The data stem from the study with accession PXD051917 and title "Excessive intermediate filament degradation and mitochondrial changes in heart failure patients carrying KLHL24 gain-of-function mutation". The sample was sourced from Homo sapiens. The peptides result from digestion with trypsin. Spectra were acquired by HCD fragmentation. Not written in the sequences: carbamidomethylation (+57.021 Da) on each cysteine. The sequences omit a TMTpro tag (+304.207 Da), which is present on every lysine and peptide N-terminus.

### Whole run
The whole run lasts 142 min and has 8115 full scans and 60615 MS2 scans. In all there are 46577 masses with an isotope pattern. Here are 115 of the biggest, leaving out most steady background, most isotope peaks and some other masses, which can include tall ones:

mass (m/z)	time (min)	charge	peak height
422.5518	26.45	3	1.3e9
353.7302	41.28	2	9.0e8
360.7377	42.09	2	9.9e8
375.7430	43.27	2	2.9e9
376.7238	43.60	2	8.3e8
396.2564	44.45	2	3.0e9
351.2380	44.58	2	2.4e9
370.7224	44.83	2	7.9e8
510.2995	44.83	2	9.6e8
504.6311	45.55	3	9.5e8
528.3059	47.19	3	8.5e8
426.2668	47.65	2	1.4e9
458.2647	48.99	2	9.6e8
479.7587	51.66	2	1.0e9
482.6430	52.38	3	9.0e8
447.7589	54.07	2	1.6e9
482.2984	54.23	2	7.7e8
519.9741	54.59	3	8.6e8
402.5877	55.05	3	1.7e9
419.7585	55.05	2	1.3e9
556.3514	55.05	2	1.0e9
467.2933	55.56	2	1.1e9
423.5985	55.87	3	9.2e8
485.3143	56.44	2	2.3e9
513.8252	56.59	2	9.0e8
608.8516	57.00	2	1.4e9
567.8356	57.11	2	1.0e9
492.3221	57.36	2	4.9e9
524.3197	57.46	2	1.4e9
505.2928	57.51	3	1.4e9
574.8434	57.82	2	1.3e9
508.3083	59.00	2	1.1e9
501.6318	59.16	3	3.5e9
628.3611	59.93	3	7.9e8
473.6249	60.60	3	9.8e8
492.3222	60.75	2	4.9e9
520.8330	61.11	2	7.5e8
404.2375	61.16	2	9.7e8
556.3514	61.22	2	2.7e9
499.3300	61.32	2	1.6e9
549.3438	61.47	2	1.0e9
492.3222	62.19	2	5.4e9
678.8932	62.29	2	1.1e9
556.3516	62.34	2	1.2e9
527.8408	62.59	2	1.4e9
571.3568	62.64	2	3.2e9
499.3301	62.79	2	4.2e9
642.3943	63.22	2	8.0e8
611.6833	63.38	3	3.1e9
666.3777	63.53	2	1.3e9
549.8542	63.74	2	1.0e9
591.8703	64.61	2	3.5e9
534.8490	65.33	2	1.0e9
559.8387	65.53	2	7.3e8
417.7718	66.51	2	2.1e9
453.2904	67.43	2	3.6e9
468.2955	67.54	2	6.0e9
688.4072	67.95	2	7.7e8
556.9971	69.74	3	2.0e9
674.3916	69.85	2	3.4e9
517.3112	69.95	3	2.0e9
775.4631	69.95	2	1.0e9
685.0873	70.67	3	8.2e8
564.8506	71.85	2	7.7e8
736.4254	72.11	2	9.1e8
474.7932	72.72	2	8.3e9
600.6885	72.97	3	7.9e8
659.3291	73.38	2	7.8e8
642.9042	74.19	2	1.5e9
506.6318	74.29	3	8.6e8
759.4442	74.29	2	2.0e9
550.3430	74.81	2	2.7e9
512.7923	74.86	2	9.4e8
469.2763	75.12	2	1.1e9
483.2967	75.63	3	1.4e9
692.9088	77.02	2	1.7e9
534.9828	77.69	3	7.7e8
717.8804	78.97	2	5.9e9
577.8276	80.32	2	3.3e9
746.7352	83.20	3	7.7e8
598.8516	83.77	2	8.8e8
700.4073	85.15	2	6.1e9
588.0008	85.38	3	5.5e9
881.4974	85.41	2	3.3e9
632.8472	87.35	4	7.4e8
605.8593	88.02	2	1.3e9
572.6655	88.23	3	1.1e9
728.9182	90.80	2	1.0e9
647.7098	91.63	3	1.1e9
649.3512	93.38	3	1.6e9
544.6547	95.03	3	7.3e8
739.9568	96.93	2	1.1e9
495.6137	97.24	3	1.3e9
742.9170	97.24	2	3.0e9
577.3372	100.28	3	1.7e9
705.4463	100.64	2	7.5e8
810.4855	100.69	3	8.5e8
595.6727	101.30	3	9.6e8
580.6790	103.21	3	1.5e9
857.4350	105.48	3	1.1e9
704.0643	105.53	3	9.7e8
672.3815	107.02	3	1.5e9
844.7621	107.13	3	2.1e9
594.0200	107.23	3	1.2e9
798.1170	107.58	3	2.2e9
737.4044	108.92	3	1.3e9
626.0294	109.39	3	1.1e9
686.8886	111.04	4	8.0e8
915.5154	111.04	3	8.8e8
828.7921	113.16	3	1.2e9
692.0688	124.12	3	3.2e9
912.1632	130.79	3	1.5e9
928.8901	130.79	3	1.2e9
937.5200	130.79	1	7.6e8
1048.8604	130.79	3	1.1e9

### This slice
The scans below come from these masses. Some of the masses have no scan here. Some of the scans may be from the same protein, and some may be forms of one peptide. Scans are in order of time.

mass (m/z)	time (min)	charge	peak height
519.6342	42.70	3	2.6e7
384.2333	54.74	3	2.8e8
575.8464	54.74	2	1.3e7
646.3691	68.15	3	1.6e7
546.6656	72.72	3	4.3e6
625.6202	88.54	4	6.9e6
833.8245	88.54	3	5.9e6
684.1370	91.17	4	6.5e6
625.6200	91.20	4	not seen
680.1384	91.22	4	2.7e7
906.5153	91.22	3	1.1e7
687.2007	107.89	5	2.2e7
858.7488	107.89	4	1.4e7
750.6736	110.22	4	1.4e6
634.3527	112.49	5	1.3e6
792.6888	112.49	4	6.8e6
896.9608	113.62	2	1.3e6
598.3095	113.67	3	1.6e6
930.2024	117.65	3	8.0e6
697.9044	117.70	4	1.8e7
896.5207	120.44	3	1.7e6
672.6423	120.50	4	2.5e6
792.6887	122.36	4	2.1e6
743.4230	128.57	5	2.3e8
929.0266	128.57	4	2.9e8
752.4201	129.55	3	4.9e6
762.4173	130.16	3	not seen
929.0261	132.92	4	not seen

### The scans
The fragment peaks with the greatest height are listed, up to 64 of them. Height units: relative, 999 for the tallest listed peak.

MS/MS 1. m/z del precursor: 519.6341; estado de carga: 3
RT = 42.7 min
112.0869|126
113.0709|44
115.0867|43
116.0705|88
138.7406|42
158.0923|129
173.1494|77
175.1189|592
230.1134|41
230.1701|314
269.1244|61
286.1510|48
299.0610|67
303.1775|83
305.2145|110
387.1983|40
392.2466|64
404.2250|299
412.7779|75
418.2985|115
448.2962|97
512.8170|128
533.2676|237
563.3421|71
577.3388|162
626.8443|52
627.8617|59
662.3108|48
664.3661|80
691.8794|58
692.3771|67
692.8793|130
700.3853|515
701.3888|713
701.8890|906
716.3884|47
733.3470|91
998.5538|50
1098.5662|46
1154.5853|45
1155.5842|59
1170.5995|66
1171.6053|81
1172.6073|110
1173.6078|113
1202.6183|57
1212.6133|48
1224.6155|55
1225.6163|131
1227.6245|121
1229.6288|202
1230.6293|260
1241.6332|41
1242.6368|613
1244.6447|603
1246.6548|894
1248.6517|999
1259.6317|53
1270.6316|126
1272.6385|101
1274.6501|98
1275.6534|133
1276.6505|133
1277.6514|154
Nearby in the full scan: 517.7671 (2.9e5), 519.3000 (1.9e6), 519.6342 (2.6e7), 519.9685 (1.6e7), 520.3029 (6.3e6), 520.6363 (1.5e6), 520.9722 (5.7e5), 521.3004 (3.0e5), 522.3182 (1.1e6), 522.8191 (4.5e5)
Ions assigned: y1 at 175.1189, y3 at 404.2250, y4 at 533.2676, b5²⁺ at 577.3388, y1-NH3 at 158.0923, b4²⁺ at 512.8170, R-NH3 immonium at 112.0869, intact tag at 305.2145, b3²⁺ at 448.2962, y6 at 733.3470, y2 at 303.1775, b2²⁺ at 412.7779, b1 at 392.2466, b6²⁺ at 627.8617, y5 at 662.3108, y2-NH3 at 286.1510, y3-NH3 at 387.1983
Ranking:
  SKAEETQR	99%
Source protein: Myosin-7 (MYH7, P12883)

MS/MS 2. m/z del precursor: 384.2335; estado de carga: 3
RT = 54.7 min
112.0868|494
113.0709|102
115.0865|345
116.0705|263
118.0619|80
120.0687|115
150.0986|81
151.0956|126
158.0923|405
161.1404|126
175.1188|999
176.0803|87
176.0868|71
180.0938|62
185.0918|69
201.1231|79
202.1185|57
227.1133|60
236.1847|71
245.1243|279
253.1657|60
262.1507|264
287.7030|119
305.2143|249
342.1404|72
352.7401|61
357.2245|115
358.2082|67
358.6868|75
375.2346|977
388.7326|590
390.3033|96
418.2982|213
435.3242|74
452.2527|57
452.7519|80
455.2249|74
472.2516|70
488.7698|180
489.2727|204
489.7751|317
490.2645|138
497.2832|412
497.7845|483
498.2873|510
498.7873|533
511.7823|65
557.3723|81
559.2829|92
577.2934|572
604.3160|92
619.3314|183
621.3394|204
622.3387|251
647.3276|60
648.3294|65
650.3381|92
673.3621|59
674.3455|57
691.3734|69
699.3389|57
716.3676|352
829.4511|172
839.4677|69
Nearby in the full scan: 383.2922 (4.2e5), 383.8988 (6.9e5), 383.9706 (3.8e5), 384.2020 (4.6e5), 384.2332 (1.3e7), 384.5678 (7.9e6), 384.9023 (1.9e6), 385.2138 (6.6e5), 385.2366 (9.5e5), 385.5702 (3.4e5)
Ions assigned: y1 at 175.1188, y3 at 375.2346, b4²⁺ at 388.7326, y5 at 577.2934, R-NH3 immonium at 112.0868, y1-NH3 at 158.0923, y6-NH3 at 716.3676, y2-NH3 at 245.1243, y2 at 262.1507, intact tag at 305.2143, b1 at 418.2982, y4 at 490.2645, b2²⁺ at 287.7030, y3-H2O at 357.2245, a1 at 390.3033, y5-H2O at 559.2829, b2-NH3 at 557.3723, LS internal at 201.1231, y6-NH3²⁺ at 358.6868, y4-H2O at 472.2516, y3-NH3 at 358.2082
Ranking:
  LRSDLSR	99%
Source protein: Myosin-7 (MYH7, P12883) (or a close relative)

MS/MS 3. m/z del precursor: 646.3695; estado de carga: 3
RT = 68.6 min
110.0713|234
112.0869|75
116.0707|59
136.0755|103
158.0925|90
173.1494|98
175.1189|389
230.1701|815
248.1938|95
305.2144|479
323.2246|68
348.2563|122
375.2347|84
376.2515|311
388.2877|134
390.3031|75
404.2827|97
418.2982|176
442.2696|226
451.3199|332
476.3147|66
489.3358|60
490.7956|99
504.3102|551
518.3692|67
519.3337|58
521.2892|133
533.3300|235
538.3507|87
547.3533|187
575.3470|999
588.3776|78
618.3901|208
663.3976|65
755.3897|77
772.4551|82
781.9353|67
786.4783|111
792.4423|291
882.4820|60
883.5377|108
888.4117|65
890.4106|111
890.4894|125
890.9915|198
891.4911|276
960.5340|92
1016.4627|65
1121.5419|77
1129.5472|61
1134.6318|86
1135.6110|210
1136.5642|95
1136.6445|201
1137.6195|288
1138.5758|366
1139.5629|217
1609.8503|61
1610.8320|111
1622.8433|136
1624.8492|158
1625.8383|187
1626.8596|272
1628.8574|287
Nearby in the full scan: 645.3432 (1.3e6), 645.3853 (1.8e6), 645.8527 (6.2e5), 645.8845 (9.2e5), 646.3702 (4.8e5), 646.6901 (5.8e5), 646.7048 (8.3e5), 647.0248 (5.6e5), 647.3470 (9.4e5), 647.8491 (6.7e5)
Ions assigned: intact tag at 305.2144, y1 at 175.1189, b1 at 376.2515, y11³⁺ at 521.2892, a1 at 348.2563, y1-NH3 at 158.0925, y3 at 375.2347, R-NH3 immonium at 112.0869, b9²⁺ at 781.9353, y9 at 1016.4627, y8 at 888.4117, y10 at 1129.5472
Ranking:
  AKLQTEN(-17.03)GELSR	35%
Source protein: Myosin-7 (MYH7, P12883), if the peptide is right

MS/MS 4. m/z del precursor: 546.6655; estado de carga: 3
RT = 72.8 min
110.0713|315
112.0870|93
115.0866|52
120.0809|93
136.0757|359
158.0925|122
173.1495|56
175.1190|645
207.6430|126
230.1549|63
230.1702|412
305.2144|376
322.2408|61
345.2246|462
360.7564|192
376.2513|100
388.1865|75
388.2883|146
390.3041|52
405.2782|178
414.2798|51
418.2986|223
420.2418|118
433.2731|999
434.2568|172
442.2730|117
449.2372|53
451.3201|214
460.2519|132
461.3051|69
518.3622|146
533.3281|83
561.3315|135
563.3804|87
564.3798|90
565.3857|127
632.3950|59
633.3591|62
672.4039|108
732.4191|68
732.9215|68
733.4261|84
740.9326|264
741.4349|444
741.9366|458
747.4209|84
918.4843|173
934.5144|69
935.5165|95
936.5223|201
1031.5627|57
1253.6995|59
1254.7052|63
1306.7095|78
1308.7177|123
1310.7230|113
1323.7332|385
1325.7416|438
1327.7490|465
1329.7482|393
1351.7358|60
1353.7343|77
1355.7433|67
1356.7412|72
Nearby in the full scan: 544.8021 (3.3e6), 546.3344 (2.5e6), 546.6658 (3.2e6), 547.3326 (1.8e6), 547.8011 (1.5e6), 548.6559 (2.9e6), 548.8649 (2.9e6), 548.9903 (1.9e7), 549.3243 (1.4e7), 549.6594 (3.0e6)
Ions assigned: b1 at 433.2731, intact tag at 305.2144, y1 at 451.3201, y3²⁺ at 360.7564, a1 at 405.2782, b5 at 918.4843, b2 at 561.3315, R-NH3 immonium at 112.0870
Ranking:
  QQLDERLK	90%
Source protein: Myosin-7 (MYH7, P12883) (or a close relative)

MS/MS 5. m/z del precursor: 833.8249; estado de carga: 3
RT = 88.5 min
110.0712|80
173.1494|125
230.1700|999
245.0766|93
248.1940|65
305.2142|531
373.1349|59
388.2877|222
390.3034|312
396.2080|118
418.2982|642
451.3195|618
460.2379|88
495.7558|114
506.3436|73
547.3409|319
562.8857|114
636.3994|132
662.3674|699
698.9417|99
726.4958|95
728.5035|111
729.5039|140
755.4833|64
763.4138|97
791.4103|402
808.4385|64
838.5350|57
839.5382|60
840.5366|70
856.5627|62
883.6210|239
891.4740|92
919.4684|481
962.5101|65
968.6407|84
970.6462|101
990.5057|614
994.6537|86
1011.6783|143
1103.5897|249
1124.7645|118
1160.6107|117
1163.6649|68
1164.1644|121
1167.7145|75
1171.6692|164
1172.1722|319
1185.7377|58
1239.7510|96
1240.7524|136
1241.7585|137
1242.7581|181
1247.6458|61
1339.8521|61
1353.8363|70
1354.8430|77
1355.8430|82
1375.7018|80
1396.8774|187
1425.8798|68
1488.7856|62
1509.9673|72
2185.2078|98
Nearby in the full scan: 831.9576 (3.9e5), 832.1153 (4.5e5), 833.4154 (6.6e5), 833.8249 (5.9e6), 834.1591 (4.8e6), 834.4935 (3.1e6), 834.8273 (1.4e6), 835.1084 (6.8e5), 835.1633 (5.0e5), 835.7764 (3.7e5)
Ions assigned: b3 at 662.3674, b1 at 418.2982, y1 at 451.3195, b6 at 990.5057, intact tag at 305.2142, b5 at 919.4684, b4 at 791.4103, b2 at 547.3409, a1 at 390.3034, b7 at 1103.5897, y2 at 883.6210, y7 at 1396.8774, y3 at 1011.6783, y4 at 1124.7645, b8 at 1160.6107, y4²⁺ at 562.8857, y7²⁺ at 698.9417, a4 at 763.4138, ED internal at 245.0766, a5 at 891.4740, y3-NH3 at 994.6537, b10 at 1375.7018, y3²⁺ at 506.3436, y8 at 1509.9673, a6 at 962.5101, y8²⁺ at 755.4833, b11 at 1488.7856, b9 at 1247.6458, y6 at 1339.8521, DEQ internal at 373.1349
Ranking:
  IEDEQALGSQLQKK	99%
Source protein: Myosin-7 (MYH7, P12883)

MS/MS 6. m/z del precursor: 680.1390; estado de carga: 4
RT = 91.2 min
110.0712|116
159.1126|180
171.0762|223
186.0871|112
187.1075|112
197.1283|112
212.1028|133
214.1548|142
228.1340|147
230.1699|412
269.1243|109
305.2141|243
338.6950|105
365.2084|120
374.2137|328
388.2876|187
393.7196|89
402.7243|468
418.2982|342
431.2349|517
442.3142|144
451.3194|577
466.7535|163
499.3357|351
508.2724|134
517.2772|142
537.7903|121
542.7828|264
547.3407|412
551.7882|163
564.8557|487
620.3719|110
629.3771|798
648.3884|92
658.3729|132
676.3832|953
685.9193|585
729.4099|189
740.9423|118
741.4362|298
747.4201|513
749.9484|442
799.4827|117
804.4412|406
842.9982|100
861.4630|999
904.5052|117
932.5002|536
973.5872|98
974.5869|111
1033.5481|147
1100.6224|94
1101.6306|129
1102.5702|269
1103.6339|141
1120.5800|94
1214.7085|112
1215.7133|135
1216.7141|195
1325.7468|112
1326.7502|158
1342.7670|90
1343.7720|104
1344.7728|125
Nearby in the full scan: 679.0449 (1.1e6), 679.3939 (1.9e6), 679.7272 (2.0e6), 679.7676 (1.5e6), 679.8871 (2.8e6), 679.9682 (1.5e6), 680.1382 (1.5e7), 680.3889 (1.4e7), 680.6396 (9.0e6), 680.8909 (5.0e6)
Ions assigned: b6 at 861.4630, b3 at 676.3832, y5²⁺ at 629.3771, y6²⁺ at 685.9193, y1 at 451.3194, b7 at 932.5002, b4 at 747.4201, y4²⁺ at 564.8557, y7²⁺ at 749.9484, b2 at 547.3407, b5 at 804.4412, y3²⁺ at 499.3357, b1 at 418.2982, y7-NH3²⁺ at 741.4362, b9-H2O at 1102.5702, intact tag at 305.2141, b4-H2O at 729.4099, SV-CO internal at 159.1126, VQ internal at 228.1340, b8 at 1033.5481, y2²⁺ at 442.3142, b3-H2O at 658.3729, y7-H2O²⁺ at 740.9423, y8²⁺ at 799.4827, a7 at 904.5052, SV internal at 187.1075, AGG internal at 186.0871, y5-H2O²⁺ at 620.3719, y9²⁺ at 842.9982, b9 at 1120.5800, a3 at 648.3884
Ranking:
  LEEAGGATSVQIEMNKK	99%
Source protein: Myosin-7 (MYH7, P12883) (or a close relative)

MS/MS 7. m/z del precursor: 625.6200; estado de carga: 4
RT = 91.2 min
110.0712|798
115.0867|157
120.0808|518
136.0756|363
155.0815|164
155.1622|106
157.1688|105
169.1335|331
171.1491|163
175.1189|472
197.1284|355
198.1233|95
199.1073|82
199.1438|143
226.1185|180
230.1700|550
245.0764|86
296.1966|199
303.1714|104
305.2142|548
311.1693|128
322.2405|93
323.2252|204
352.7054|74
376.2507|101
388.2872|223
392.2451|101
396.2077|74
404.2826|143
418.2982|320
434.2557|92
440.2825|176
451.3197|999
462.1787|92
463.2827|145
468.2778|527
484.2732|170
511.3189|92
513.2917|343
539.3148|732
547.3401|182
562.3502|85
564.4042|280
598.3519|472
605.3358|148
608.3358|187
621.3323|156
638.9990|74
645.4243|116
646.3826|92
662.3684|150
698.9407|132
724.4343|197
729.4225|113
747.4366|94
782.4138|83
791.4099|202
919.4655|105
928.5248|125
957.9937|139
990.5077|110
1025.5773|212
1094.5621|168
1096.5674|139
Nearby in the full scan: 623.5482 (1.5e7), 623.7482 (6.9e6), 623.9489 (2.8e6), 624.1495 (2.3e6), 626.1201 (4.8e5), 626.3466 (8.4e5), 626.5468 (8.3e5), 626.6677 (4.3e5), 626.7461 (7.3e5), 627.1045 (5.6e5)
Same neutral mass as scan 5, in a different charge state, but 3 min later. Recurring here: that scan's b1, b2, b3, b4, b5, b6, y1 and y7²⁺.
Ions assigned: y1 at 451.3197, intact tag at 305.2142, b1 at 418.2982, b4 at 791.4099, b2 at 547.3401, b3 at 662.3684, y7²⁺ at 698.9407, b6 at 990.5077, b5 at 919.4655
Ranking:
  IEDEQALGSQLQKK	99%
Source protein: Myosin-7 (MYH7, P12883)

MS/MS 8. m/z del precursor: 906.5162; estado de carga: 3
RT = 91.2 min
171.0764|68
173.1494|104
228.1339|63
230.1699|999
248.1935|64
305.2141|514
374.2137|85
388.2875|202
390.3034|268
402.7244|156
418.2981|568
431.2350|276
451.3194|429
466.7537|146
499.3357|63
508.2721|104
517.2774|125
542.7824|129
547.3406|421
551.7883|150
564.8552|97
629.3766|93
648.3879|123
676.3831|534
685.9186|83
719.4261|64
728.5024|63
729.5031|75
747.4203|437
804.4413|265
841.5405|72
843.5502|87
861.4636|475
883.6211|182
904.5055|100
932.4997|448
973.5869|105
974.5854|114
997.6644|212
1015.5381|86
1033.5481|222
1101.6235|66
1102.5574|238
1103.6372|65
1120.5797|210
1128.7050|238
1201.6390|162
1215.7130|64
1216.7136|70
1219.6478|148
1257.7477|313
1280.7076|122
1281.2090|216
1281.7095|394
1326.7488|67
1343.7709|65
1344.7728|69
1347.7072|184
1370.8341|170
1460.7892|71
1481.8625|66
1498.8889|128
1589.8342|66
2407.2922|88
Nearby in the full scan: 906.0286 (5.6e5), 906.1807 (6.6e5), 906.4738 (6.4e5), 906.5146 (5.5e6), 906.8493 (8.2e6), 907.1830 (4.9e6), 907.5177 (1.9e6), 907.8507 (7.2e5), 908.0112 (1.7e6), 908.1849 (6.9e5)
The same neutral mass as scan 6, in a different charge state and at about the same time. The peaks in common include that scan's b7, b8, b9, y1, y3²⁺, y4²⁺, y5²⁺ and y6²⁺.
Ions assigned: b1 at 418.2981, b3 at 676.3831, intact tag at 305.2141, b6 at 861.4636, b7 at 932.4997, b4 at 747.4203, y1 at 451.3194, b2 at 547.3406, y5 at 1257.7477, a1 at 390.3034, b5 at 804.4413, y4 at 1128.7050, b8 at 1033.5481, y3 at 997.6644, b9 at 1120.5797, b11 at 1347.7072, y2 at 883.6211, y6 at 1370.8341, b10-H2O at 1201.6390, b10 at 1219.6478, y7 at 1498.8889, a3 at 648.3879, a7 at 904.5055, y4²⁺ at 564.8552, y5²⁺ at 629.3766, b8-H2O at 1015.5381, y6²⁺ at 685.9186, b12 at 1460.7892, y7-NH3 at 1481.8625, b13 at 1589.8342, a4 at 719.4261, VQ internal at 228.1339, y3²⁺ at 499.3357
Ranking:
  LEEAGGATSVQIEMNKK	99%
Source protein: Myosin-7 (MYH7, P12883) (or a close relative)

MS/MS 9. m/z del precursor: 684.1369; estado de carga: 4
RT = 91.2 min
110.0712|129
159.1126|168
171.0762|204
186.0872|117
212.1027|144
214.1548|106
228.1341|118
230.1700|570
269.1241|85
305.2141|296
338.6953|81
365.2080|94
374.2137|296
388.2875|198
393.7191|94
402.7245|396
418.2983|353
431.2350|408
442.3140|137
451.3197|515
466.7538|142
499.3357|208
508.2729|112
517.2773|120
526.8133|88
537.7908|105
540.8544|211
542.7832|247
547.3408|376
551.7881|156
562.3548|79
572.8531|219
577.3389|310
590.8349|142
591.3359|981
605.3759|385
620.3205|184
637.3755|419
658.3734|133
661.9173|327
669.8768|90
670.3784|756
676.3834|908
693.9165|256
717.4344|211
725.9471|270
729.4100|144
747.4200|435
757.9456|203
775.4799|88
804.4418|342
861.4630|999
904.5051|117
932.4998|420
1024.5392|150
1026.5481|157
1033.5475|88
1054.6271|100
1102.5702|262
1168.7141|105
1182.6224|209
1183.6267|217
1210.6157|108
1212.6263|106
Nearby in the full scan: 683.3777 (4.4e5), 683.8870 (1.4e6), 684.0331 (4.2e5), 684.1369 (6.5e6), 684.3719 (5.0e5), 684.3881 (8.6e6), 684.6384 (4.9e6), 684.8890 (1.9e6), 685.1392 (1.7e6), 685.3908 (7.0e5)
Relative to scan 6, this peptide measures about 15.99 Da heavier. The peaks in common include scan 6's b4, b5, b6, b7, b8, y1, y2²⁺ and y3²⁺. Moved by the same mass, divided by the ion's charge: that scan's y4²⁺ to 572.8531, y5²⁺ to 637.3755, y6²⁺ to 693.9165, y7²⁺ to 757.9456.
Ions assigned: b6 at 861.4630, b3 at 676.3834, y1 at 451.3197, b4 at 747.4200, b7 at 932.4998, y5²⁺ at 637.3755, y5-CH4SO²⁺ at 605.3759, b2 at 547.3408, b1 at 418.2983, b5 at 804.4418, y6-CH4SO²⁺ at 661.9173, intact tag at 305.2141, y7-CH4SO²⁺ at 725.9471, b9-H2O at 1102.5702, y6²⁺ at 693.9165, y4²⁺ at 572.8531, y4-CH4SO²⁺ at 540.8544, y3²⁺ at 499.3357, y7²⁺ at 757.9456, b4-H2O at 729.4100, y2²⁺ at 442.3140, b3-H2O at 658.3734, AGG internal at 186.0872, a7 at 904.5051, b8 at 1033.5475
Ranking:
  LEEAGGATSVQIEM(+15.99)NKK	99%
Source protein: Myosin-7 (MYH7, P12883) (or a close relative)

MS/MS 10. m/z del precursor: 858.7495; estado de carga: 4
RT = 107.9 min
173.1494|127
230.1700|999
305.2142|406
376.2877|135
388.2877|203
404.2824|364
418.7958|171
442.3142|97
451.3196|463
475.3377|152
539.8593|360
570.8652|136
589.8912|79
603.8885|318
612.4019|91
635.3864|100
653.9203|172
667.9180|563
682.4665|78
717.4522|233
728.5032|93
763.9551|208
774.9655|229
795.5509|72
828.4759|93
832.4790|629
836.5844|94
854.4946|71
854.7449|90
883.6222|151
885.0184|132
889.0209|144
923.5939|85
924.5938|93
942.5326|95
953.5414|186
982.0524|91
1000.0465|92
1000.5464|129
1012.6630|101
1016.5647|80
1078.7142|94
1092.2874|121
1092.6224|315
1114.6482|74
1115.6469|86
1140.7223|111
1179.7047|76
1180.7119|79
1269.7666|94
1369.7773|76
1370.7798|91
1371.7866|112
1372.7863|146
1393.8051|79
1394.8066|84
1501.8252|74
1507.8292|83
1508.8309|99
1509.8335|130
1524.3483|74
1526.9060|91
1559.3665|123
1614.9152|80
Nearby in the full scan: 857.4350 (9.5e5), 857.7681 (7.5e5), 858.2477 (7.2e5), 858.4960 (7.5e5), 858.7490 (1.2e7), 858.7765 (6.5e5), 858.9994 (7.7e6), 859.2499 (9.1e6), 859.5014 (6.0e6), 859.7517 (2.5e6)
Ions assigned: b9²⁺ at 832.4790, b6²⁺ at 667.9180, y1 at 451.3196, intact tag at 305.2142, b1 at 404.2824, b4²⁺ at 539.8593, b5²⁺ at 603.8885, b7²⁺ at 717.4522, b8²⁺ at 774.9655, y8²⁺ at 763.9551, b11²⁺ at 953.5414, b2²⁺ at 418.7958, b3²⁺ at 475.3377, y2 at 883.6222, b10²⁺ at 889.0209, y4²⁺ at 570.8652, a1 at 376.2877, y10²⁺ at 885.0184, y12²⁺ M+1 at 1000.5464, y4 at 1140.7223, y3 at 1012.6630, y5²⁺ at 635.3864, y2²⁺ at 442.3142, y11²⁺ at 942.5326, b4 at 1078.7142, b2 at 836.5844, y5 at 1269.7666, y9²⁺ at 828.4759, y12²⁺ at 1000.0465, b12²⁺ at 982.0524, y8 at 1526.9060, precursor-NH3⁴⁺ M+1 at 854.7449, b13-H2O²⁺ at 1016.5647, precursor-NH3⁴⁺ at 854.4946
Ranking:
  VKLEQQVDDLEGSLEQEKK	99%
Source protein: Myosin-7 (MYH7, P12883) (or a close relative)

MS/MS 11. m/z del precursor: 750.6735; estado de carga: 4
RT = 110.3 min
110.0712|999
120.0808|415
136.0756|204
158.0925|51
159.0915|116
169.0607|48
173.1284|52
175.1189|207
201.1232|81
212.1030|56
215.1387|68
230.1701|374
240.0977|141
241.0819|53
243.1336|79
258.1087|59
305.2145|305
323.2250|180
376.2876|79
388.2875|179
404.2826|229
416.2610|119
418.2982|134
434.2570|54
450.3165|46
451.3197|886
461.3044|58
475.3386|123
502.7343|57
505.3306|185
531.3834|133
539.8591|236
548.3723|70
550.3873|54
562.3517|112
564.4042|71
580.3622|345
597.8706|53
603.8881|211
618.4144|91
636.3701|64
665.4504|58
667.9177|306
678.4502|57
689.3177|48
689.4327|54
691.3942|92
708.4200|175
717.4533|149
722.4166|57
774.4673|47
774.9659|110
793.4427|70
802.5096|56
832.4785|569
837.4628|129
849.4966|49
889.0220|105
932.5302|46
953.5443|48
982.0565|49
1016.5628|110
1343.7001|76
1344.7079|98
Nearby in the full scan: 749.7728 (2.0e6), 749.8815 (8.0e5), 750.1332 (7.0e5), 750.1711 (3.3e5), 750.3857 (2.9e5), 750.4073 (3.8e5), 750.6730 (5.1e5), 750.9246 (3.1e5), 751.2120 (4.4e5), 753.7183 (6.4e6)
Against scan 10, this peptide measures about 432.30 Da lighter. Recurring here: scan 10's b6²⁺, b7²⁺, b8²⁺, b9²⁺, b10²⁺, b11²⁺, b12²⁺ and y1. Moved by the same mass: that scan's y3 to 580.3622 (y2 here), y4 to 708.4200 (y3 here), y5 to 837.4628 (y4 here).
Ions assigned: y1 at 451.3197, b9²⁺ at 832.4785, y2 at 580.3622, b6²⁺ at 667.9177, intact tag at 305.2145, b4²⁺ at 539.8591, b1 at 404.2826, b5²⁺ at 603.8881, y3 at 708.4200, b7²⁺ at 717.4533, EQ-H2O internal at 240.0977, y4 at 837.4628, b3²⁺ at 475.3386, y2-H2O at 562.3517, b8²⁺ at 774.9659, b13-H2O²⁺ at 1016.5628, b10²⁺ at 889.0220, y3-NH3 at 691.3942, SL internal at 201.1232, a1 at 376.2876, LE internal at 243.1336, LE-CO internal at 215.1387, EQ internal at 258.1087, SL-CO internal at 173.1284, b12²⁺ at 982.0565, b11²⁺ at 953.5443, y5-H2O at 932.5302
Ranking:
  VKLEQQVDDLEGSLEQEK	99%
Source protein: Myosin-7 (MYH7, P12883) (or a close relative)

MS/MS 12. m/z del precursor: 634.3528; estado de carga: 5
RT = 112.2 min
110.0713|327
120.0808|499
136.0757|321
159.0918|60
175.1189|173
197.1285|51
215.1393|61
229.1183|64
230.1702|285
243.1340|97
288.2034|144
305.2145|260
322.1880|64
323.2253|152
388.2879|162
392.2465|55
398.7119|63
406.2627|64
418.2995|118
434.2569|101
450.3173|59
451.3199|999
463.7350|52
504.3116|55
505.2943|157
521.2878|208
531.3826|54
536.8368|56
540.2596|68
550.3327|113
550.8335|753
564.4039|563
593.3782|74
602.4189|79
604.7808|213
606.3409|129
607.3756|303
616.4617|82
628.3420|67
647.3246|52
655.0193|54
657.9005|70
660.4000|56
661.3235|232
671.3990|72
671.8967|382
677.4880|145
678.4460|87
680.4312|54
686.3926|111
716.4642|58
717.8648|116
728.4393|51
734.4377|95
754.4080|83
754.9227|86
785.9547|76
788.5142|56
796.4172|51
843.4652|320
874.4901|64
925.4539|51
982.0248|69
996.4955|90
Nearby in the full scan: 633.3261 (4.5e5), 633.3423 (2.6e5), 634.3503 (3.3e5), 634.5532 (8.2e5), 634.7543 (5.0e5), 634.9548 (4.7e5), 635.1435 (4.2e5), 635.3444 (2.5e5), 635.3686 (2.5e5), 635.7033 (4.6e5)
Ions assigned: y1 at 451.3199, b4²⁺ at 550.8335, y2 at 564.4039, F immonium at 120.0808, b6²⁺ at 671.8967, b9²⁺ at 843.4652, b5²⁺ at 607.3756, intact tag at 305.2145, b2 at 521.2878, y3 at 677.4880, LE internal at 243.1340, b8²⁺ at 785.9547, LD internal at 229.1183, LE-CO internal at 215.1393, y4-NH3 at 788.5142, b1 at 392.2465, b7²⁺ at 728.4393
Ranking:
  SEFKLELDDVTSNM(+15.99)EQIIK	99%
Source protein: Myosin-7 (MYH7, P12883) (or a close relative)

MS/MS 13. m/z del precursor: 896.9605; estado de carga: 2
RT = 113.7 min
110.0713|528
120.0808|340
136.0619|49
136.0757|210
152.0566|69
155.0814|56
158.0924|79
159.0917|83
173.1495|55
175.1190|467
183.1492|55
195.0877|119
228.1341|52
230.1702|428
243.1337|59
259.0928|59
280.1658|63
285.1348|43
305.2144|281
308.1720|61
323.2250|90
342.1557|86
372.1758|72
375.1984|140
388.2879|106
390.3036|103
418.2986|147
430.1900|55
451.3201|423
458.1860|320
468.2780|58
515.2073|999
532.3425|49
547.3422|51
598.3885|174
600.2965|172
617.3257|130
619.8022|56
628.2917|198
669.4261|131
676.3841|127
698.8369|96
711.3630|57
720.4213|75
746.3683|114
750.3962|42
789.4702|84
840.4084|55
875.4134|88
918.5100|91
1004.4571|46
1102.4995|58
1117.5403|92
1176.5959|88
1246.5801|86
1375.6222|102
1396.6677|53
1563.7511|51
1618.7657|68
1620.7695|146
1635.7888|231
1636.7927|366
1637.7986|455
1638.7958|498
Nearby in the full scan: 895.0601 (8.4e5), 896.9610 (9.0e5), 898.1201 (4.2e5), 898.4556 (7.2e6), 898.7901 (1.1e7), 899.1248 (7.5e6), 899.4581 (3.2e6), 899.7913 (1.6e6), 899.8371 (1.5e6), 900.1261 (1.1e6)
Ions assigned: y1 at 175.1190, intact tag at 305.2144, y5-NH3 at 600.2965, b1 at 418.2986, y3 at 375.1984, y5 at 617.3257, b3 at 676.3841, y6 at 746.3683, a1 at 390.3036, y11 at 1375.6222, y9 at 1117.5403, b5 at 918.5100, y7 at 875.4134, b7 at 1176.5959, y10 at 1246.5801, b4 at 789.4702, y1-NH3 at 158.0924, EEL internal at 372.1758, b2 at 547.3422, y8 at 1004.4571
Ranking:
  IEELEEEIEAER	50%
  IEELEEELEAER	50%
Source protein: Myosin-7 (MYH7, P12883) (or a close relative)

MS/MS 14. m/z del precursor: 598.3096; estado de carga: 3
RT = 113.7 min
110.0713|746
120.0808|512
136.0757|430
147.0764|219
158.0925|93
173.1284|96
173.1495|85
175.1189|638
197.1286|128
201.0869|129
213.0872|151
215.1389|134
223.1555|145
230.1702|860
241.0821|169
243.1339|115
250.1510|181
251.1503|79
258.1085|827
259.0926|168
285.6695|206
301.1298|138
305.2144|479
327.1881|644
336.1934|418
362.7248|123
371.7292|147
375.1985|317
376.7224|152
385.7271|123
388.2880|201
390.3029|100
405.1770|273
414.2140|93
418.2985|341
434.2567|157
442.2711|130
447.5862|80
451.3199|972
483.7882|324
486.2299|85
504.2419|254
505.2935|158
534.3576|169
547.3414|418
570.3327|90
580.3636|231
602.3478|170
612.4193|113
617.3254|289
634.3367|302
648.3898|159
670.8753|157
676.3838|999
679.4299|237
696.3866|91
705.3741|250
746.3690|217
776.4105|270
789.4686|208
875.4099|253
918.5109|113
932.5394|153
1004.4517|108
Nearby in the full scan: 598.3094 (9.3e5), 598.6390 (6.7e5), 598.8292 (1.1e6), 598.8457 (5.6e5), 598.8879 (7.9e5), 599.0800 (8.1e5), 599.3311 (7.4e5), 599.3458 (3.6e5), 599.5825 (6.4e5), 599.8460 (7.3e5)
Ions assigned: b3 at 676.3838, y1 at 175.1189, intact tag at 305.2144, b2 at 547.3414, b1 at 418.2985, y3 at 375.1985, y5 at 617.3254, y4 at 504.2419, y7 at 875.4099, y6 at 746.3690, b4 at 789.4686, a3 at 648.3898, b5 at 918.5109, y8 at 1004.4517, a1 at 390.3029, y1-NH3 at 158.0925, y4-H2O at 486.2299
Ranking:
  IEELEEEIEAER	50%
  IEELEEELEAER	50%
Source protein: Myosin-7 (MYH7, P12883) (or a close relative)

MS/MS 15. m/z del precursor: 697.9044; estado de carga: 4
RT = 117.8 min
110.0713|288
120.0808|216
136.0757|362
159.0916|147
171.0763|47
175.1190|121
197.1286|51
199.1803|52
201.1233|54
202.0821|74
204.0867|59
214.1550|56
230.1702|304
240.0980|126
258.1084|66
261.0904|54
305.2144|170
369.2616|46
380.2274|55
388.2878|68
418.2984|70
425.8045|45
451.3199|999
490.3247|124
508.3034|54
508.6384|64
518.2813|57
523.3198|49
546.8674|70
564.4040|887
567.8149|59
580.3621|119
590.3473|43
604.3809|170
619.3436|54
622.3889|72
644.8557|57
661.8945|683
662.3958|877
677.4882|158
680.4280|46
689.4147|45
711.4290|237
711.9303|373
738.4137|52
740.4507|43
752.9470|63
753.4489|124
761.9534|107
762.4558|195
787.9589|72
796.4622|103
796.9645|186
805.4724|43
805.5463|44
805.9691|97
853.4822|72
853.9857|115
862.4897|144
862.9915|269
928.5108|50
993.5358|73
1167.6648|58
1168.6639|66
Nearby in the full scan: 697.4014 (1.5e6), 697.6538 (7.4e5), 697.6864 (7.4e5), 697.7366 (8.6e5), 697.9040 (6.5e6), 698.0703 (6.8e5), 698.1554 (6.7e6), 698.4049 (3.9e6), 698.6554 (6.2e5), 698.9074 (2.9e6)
Relative to scan 12, the neutral mass is about 379.14 Da lighter. The peaks in common include scan 12's y1, y2 and y3.
Ions assigned: y1 at 451.3199, y2 at 564.4040, b6²⁺ M+1 at 662.3958, b6²⁺ at 661.8945, b7²⁺ M+1 at 711.9303, b10²⁺ M+1 at 862.9915, b7²⁺ at 711.4290, b8²⁺ M+1 at 762.4558, b9-H2O²⁺ M+1 at 796.9645, b5²⁺ at 604.3809, intact tag at 305.2144, y3 at 677.4882, b10²⁺ at 862.4897, EQ-H2O internal at 240.0980, b3²⁺ at 490.3247, b10-H2O²⁺ M+1 at 853.9857, b8²⁺ at 761.9534, b9-H2O²⁺ at 796.4622, SN internal at 202.0821, b10-H2O²⁺ at 853.4822, b4²⁺ at 546.8674, EQ internal at 258.1084, b8-H2O²⁺ at 752.9470, ME internal at 261.0904, VT internal at 201.1233, b1²⁺ at 369.2616, b2²⁺ at 425.8045, y4 at 805.5463, b9²⁺ at 805.4724
Ranking:
  KLELDDVTSNMEQIIK	99%
Source protein: Myosin-7 (MYH7, P12883) (or a close relative)

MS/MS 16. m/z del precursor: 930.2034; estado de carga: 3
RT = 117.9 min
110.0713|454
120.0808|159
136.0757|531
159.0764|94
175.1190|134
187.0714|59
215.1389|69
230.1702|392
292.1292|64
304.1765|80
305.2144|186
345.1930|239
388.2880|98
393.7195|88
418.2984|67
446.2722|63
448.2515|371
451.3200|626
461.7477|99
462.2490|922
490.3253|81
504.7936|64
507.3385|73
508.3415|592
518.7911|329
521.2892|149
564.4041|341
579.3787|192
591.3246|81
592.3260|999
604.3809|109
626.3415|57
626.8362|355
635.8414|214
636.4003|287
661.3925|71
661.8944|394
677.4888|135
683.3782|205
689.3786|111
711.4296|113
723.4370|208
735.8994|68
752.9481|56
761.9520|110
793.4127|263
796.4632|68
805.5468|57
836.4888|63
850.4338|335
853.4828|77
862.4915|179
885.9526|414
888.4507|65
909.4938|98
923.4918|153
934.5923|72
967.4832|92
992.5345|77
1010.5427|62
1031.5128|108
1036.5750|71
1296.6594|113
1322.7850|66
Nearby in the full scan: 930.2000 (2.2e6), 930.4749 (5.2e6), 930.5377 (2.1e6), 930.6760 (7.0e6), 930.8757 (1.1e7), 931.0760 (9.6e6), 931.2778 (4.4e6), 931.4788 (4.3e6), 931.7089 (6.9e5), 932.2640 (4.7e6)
The same neutral mass as scan 15, at another charge and at about the same time. Shared peaks include scan 15's b6²⁺, b7²⁺, b8²⁺, b10²⁺, y1, y2, y3 and y4.
Ions assigned: y1 at 451.3200, b6²⁺ at 661.8944, y2 at 564.4041, intact tag at 305.2144, b10²⁺ at 862.4915, y3 at 677.4888, b7²⁺ at 711.4296, b8²⁺ at 761.9520, b5²⁺ at 604.3809, b3²⁺ at 490.3253, b12²⁺ at 992.5345, b10-H2O²⁺ at 853.4828, y5 at 934.5923, b9-H2O²⁺ at 796.4632, b6 at 1322.7850, y4 at 805.5468, b8-H2O²⁺ at 752.9481
Ranking:
  KLELDDVTSNMEQIIK	98%
Source protein: Myosin-7 (MYH7, P12883) (or a close relative)

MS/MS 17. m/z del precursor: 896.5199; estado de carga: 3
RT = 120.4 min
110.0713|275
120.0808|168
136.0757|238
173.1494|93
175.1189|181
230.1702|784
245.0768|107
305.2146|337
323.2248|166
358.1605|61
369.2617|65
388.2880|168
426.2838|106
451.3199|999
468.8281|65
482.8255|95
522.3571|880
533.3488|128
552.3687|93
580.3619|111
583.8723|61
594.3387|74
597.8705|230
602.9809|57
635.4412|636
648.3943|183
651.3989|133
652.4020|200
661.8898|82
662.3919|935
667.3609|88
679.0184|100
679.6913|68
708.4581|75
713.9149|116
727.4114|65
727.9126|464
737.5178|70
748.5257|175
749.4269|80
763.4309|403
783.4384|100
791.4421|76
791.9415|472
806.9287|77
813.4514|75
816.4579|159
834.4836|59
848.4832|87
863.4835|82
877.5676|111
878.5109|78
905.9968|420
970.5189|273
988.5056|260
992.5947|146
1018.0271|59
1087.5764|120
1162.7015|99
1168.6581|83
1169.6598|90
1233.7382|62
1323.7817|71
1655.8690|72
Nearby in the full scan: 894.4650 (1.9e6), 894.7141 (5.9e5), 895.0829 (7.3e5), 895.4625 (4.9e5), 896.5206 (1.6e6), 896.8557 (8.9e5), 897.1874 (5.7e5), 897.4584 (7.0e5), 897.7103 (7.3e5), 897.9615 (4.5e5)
Ions assigned: y1 at 451.3199, b6²⁺ at 662.3919, y2 at 522.3571, y3 at 635.4412, b9²⁺ at 791.9415, b7²⁺ at 727.9126, b11²⁺ at 905.9968, b8²⁺ at 763.4309, intact tag at 305.2146, b12²⁺ at 970.5189, b5²⁺ at 597.8705, y4 at 748.5257, y6 at 992.5947, b4²⁺ at 533.3488, y5 at 877.5676, DE internal at 245.0768, b2²⁺ at 426.2838, y8 at 1162.7015, b3²⁺ at 482.8255, b10²⁺ at 848.4832, b6 at 1323.7817, b1 at 737.5178, b1²⁺ at 369.2617, y9 at 1233.7382, LDE internal at 358.1605
Ranking:
  KNLTEEMAGLDEIIAK	99%
Source protein: Myosin-7 (MYH7, P12883) (or a close relative)

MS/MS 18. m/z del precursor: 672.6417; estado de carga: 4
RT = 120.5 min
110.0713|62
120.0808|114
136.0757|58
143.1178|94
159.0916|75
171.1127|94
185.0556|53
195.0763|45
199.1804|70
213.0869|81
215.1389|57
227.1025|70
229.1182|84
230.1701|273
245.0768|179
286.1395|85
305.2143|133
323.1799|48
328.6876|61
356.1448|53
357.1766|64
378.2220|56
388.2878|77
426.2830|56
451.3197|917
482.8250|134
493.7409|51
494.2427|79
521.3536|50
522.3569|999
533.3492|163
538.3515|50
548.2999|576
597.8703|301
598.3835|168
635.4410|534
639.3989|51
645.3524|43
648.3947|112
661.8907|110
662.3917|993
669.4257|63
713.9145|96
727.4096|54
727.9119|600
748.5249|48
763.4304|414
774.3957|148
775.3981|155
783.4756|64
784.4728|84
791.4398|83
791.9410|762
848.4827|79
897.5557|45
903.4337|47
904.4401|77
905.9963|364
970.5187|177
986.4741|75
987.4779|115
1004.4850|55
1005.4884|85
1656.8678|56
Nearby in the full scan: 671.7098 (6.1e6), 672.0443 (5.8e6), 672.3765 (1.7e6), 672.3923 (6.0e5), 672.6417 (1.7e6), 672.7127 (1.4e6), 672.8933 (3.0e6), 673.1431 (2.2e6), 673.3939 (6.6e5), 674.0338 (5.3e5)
Same neutral mass as scan 17, at another charge and at about the same time. Recurring here: that scan's b9²⁺, b10²⁺, b11²⁺, b12²⁺, y1, y2, y3 and y4.
Ions assigned: y2 at 522.3569, b6²⁺ at 662.3917, y1 at 451.3197, b9²⁺ at 791.9410, b7²⁺ at 727.9119, y3 at 635.4410, b8²⁺ at 763.4304, b11²⁺ at 905.9963, b5²⁺ at 597.8703, DE internal at 245.0768, b12²⁺ at 970.5187, b4²⁺ at 533.3492, b3²⁺ at 482.8250, intact tag at 305.2143, GL-CO internal at 143.1178, GL internal at 171.1127, GLD internal at 286.1395, LD internal at 229.1182, b10²⁺ at 848.4827, AGLD internal at 357.1766, LT internal at 215.1389, b2²⁺ at 426.2830, y4 at 748.5249
Ranking:
  KNLTEEMAGLDEIIAK	99%
Source protein: Myosin-7 (MYH7, P12883) (or a close relative)

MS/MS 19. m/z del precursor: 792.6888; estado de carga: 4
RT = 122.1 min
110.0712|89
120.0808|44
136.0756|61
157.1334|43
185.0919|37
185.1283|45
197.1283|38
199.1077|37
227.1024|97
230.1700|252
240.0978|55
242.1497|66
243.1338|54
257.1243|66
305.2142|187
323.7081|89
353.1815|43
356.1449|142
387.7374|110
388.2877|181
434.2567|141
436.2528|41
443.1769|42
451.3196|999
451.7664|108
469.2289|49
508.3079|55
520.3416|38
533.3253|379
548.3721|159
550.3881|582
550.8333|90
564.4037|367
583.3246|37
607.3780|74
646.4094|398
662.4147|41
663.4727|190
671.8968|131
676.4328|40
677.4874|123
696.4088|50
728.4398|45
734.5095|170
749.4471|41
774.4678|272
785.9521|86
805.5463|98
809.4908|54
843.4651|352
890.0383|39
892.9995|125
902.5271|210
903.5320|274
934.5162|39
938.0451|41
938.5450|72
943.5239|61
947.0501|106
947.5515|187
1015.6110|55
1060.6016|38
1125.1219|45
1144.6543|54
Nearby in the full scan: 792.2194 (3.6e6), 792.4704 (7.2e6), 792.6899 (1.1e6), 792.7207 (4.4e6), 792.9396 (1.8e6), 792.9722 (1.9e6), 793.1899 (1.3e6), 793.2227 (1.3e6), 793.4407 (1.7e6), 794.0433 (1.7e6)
Same neutral mass as scan 12, at another charge, but 10 min later. Shared peaks include that scan's b5²⁺, b6²⁺, b7²⁺, b8²⁺, b9²⁺, y1, y2 and y3.
Ions assigned: y1 at 451.3196, y2 at 564.4037, b9²⁺ at 843.4651, intact tag at 305.2142, b6²⁺ at 671.8968, b10²⁺ at 892.9995, y3 at 677.4874, y4 at 805.5463, b4²⁺ at 550.8333, b8²⁺ at 785.9521, b5²⁺ at 607.3780, b11²⁺ at 943.5239, b7²⁺ at 728.4398, F immonium at 120.0808, b11-H2O²⁺ at 934.5162
Ranking:
  SEFKLELDDVTSNM(+15.99)EQIIK	98%
Source protein: Myosin-7 (MYH7, P12883) (or a close relative)
Probable second peptide in the scan: EVLQQLETQKSPEELAALVK (4+, m/z 792.22): b2 at 533.3253, y2 at 550.3881, b3 at 646.4094, y3 at 663.4727, y4 at 734.5095, b4 at 774.4678, b5 at 902.5271, b6 at 1015.6110, b7 at 1144.6543

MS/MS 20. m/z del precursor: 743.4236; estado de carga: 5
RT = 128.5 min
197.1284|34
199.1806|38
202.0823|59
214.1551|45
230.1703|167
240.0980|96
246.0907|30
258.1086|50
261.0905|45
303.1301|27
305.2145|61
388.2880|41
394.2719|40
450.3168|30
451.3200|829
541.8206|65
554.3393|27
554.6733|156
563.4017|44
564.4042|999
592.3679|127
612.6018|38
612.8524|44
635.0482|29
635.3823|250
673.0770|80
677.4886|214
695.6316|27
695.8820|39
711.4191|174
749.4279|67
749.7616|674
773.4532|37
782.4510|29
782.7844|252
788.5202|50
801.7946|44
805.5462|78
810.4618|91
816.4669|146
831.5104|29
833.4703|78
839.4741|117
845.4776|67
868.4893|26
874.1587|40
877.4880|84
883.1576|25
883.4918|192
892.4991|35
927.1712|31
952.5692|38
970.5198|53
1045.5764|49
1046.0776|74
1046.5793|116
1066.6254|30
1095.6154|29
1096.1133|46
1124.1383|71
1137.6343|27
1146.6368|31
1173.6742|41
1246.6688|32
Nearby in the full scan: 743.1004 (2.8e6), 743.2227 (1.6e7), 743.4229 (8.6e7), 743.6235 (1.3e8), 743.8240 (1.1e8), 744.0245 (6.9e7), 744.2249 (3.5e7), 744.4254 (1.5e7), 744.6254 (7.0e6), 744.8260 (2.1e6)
Against scan 15, the neutral mass is about 924.49 Da heavier. The peaks in common include that scan's y1, y2, y3 and y4. Shifted by that mass, divided by the ion's charge: that scan's b1²⁺ to 831.5104 (b6²⁺ here), b3²⁺ to 952.5692 (b8²⁺ here), b5²⁺ to 1066.6254 (b10²⁺ here), b6²⁺ to 1124.1383 (b11²⁺ here), b7²⁺ to 1173.6742 (b12²⁺ here).
Ions assigned: y2 at 564.4042, y1 at 451.3200, b11³⁺ at 749.7616, b12³⁺ at 782.7844, b8³⁺ at 635.3823, y3 at 677.4886, b15³⁺ at 883.4918, b10³⁺ at 711.4191, b6³⁺ at 554.6733, b13³⁺ at 816.4669, b7³⁺ at 592.3679, EQ-H2O internal at 240.0980, b9³⁺ at 673.0770, y4 at 805.5462, b11²⁺ at 1124.1383, b14³⁺ at 845.4776, b4²⁺ at 541.8206, intact tag at 305.2145, SN internal at 202.0823, EQ internal at 258.1086, y4-NH3 at 788.5202, ME internal at 261.0905, b12²⁺ at 1173.6742, b8²⁺ at 952.5692, b16³⁺ at 927.1712, b10²⁺ at 1066.6254, NM internal at 246.0907, b6²⁺ at 831.5104, TSN internal at 303.1301
Ranking:
  EKSEFKLELDDVTSNMEQIIK	99%
Source protein: Myosin-7 (MYH7, P12883) (or a close relative)

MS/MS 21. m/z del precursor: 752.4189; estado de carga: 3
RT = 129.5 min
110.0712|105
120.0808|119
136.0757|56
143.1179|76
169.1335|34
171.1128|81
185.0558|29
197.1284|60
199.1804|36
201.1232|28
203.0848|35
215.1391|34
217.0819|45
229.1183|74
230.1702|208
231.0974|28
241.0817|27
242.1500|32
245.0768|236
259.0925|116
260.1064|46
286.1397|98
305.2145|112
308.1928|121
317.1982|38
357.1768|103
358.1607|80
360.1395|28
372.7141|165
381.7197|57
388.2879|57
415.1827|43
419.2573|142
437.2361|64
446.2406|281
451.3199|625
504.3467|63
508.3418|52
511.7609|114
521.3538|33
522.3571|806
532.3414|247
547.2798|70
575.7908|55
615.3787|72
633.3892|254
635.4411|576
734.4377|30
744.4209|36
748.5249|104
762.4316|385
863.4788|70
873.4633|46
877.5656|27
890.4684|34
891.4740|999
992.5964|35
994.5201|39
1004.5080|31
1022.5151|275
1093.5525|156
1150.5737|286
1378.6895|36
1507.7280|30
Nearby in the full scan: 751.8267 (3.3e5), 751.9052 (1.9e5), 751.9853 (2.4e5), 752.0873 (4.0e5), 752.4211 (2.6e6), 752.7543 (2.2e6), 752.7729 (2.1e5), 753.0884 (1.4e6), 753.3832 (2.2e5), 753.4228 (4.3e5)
Against scan 18, the neutral mass is about 432.30 Da lighter. Recurring here: scan 18's y1, y2, y3 and y4.
Ions assigned: b5 at 891.4740, y2 at 522.3571, y1 at 451.3199, y3 at 635.4411, b4 at 762.4316, b8 at 1150.5737, b6 at 1022.5151, b3 at 633.3892, b2 at 532.3414, DE internal at 245.0768, b7 at 1093.5525, b1 at 419.2573, EE internal at 259.0925, intact tag at 305.2145, y4 at 748.5249, AGLD internal at 357.1768, GLD internal at 286.1397, GL internal at 171.1128, LDE internal at 358.1607, GL-CO internal at 143.1179, LD internal at 229.1183, b3-H2O at 615.3787, a5 at 863.4788, a2 at 504.3467, LT-H2O internal at 197.1284, b5-H2O at 873.4633, MAG internal at 260.1064, DE-CO internal at 217.0819, GLDE internal at 415.1827, a6 at 994.5201, b4-H2O at 744.4209, b10 at 1378.6895, MA internal at 203.0848, y6 at 992.5964, LT internal at 215.1391, AGL internal at 242.1500, b6-H2O at 1004.5080, b11 at 1507.7280, a4 at 734.4377, TE internal at 231.0974, TEE internal at 360.1395, LD-CO internal at 201.1232, y5 at 877.5656, EE-H2O internal at 241.0817
Ranking:
  NLTEEMAGLDEIIAK	99%
Source protein: Myosin-7 (MYH7, P12883) (or a close relative)

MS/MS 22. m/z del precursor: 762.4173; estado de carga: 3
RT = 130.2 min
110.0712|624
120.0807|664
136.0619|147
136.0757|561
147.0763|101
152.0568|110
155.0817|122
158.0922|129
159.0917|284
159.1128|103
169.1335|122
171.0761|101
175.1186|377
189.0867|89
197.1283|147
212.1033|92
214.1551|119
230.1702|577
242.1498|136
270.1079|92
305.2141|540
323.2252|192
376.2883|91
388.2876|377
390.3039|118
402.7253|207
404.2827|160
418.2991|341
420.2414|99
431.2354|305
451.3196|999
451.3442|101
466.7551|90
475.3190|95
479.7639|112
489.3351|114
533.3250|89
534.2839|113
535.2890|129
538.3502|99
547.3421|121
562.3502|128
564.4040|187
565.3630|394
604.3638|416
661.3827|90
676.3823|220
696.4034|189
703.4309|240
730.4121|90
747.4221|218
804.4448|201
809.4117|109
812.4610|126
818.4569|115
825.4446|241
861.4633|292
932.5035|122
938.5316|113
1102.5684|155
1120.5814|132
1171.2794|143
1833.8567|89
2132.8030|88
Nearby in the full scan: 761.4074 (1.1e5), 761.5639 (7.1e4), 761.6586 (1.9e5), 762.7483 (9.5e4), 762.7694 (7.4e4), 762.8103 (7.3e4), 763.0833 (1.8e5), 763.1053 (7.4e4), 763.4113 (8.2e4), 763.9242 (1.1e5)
Against scan 8, this peptide measures about 432.30 Da lighter. The peaks in common include scan 8's b2, b3, b4, b5, b6, b7, b9 and y1. Moved by the same mass: that scan's y3 to 565.3630 (y2 here), y4 to 696.4034 (y3 here), y5 to 825.4446 (y4 here), y6 to 938.5316 (y5 here).
Ions assigned: y1 at 451.3196, intact tag at 305.2141, y2 at 565.3630, b1 at 418.2991, b6 at 861.4633, y4 at 825.4446, b3 at 676.3823, b4 at 747.4221, b5 at 804.4448, y3 at 696.4034, b9-H2O at 1102.5684, b9 at 1120.5814, b7 at 932.5035, b2 at 547.3421, a1 at 390.3039, y5 at 938.5316
Ranking:
  LEEAGGATSVQIEMNK	99%
Source protein: Myosin-7 (MYH7, P12883) (or a close relative)

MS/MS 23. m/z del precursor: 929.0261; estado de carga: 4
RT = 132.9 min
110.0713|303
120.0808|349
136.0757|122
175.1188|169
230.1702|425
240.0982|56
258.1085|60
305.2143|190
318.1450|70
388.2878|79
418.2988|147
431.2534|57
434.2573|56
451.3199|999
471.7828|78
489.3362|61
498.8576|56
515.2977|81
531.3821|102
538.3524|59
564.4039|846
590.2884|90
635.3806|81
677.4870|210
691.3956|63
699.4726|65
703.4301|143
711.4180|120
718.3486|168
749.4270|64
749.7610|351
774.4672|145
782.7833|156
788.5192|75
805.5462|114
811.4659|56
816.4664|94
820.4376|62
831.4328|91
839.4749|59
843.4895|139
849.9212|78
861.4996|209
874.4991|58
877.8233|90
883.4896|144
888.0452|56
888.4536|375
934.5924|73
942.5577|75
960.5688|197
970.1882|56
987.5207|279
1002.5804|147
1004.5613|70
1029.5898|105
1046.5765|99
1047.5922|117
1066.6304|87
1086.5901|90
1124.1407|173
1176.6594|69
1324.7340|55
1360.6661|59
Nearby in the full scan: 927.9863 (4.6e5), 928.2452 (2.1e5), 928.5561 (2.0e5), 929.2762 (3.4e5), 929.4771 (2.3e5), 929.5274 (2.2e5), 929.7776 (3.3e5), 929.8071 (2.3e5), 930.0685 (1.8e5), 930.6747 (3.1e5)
Same neutral mass as scan 20, in a different charge state, but 4 min later. Recurring here: scan 20's b11³⁺, b12³⁺, b13³⁺, b15³⁺, y1, y2, y3 and y4.
Ions assigned: y1 at 451.3199, y2 at 564.4039, b11³⁺ at 749.7610, F immonium at 120.0808, y3 at 677.4870, intact tag at 305.2143, b11²⁺ at 1124.1407, b12³⁺ at 782.7833, b15³⁺ at 883.4896, b10³⁺ at 711.4180, y4 at 805.5462, b13³⁺ at 816.4664, y17³⁺ at 877.8233, b10²⁺ at 1066.6304, b8³⁺ at 635.3806, y4-NH3 at 788.5192, y5 at 934.5924, EQ internal at 258.1085, b17³⁺ at 970.1882, EQ-H2O internal at 240.0982, b1 at 434.2573, b7²⁺ at 888.0452, b15²⁺ at 1324.7340
Ranking:
  EKSEFKLELDDVTSNMEQIIK	99%
Source protein: Myosin-7 (MYH7, P12883) (or a close relative)

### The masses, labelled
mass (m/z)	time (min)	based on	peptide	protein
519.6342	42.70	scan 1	SKAEETQR	MYH7
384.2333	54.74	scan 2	LRSDLSR	MYH7 (or a close relative)
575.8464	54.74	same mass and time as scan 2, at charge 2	LRSDLSR	MYH7 (or a close relative)
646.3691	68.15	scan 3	AKLQTEN(-17.03)GELSR (only a guess)	MYH7, if the peptide is right
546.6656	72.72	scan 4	QQLDERLK	MYH7 (or a close relative)
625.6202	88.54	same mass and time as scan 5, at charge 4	IEDEQALGSQLQKK	MYH7
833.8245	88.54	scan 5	IEDEQALGSQLQKK	MYH7
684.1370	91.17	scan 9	LEEAGGATSVQIEM(+15.99)NKK	MYH7 (or a close relative)
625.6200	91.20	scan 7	IEDEQALGSQLQKK	MYH7
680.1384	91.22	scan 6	LEEAGGATSVQIEMNKK	MYH7 (or a close relative)
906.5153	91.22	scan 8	LEEAGGATSVQIEMNKK	MYH7 (or a close relative)
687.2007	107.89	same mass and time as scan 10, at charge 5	VKLEQQVDDLEGSLEQEKK	MYH7 (or a close relative)
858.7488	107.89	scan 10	VKLEQQVDDLEGSLEQEKK	MYH7 (or a close relative)
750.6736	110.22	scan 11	VKLEQQVDDLEGSLEQEK	MYH7 (or a close relative)
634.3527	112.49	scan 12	SEFKLELDDVTSNM(+15.99)EQIIK	MYH7 (or a close relative)
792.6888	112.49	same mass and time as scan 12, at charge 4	SEFKLELDDVTSNM(+15.99)EQIIK	MYH7 (or a close relative)
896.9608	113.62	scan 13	IEELEEEIEAER (I or L uncertain)	MYH7 (or a close relative)
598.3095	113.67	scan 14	IEELEEEIEAER (I or L uncertain)	MYH7 (or a close relative)
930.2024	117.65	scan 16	KLELDDVTSNMEQIIK	MYH7 (or a close relative)
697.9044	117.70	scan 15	KLELDDVTSNMEQIIK	MYH7 (or a close relative)
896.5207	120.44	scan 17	KNLTEEMAGLDEIIAK	MYH7 (or a close relative)
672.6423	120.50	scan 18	KNLTEEMAGLDEIIAK	MYH7 (or a close relative)
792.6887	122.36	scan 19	SEFKLELDDVTSNM(+15.99)EQIIK	MYH7 (or a close relative)
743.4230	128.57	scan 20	EKSEFKLELDDVTSNMEQIIK	MYH7 (or a close relative)
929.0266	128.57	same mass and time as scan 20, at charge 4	EKSEFKLELDDVTSNMEQIIK	MYH7 (or a close relative)
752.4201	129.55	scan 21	NLTEEMAGLDEIIAK	MYH7 (or a close relative)
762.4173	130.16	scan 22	LEEAGGATSVQIEMNK	MYH7 (or a close relative)
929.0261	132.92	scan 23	EKSEFKLELDDVTSNMEQIIK	MYH7 (or a close relative)

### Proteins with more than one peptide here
- Scans 1, 2, 4, 5, 6, 7, 8, 9, 10, 11, 12, 13, 14, 15, 16, 17, 18, 19, 20, 21, 22 and 23: 14 peptides of Myosin-7 (MYH7, P12883). These scans cover residues 976-991, 1025-1043, 1074-1081, 1094-1107, 1115-1126, 1135-1141, 1150-1166, 1220-1240 and 1261-1268 of its 1935 residues. 12 of the peptides could also come from a close relative. Scan 3 may belong here too.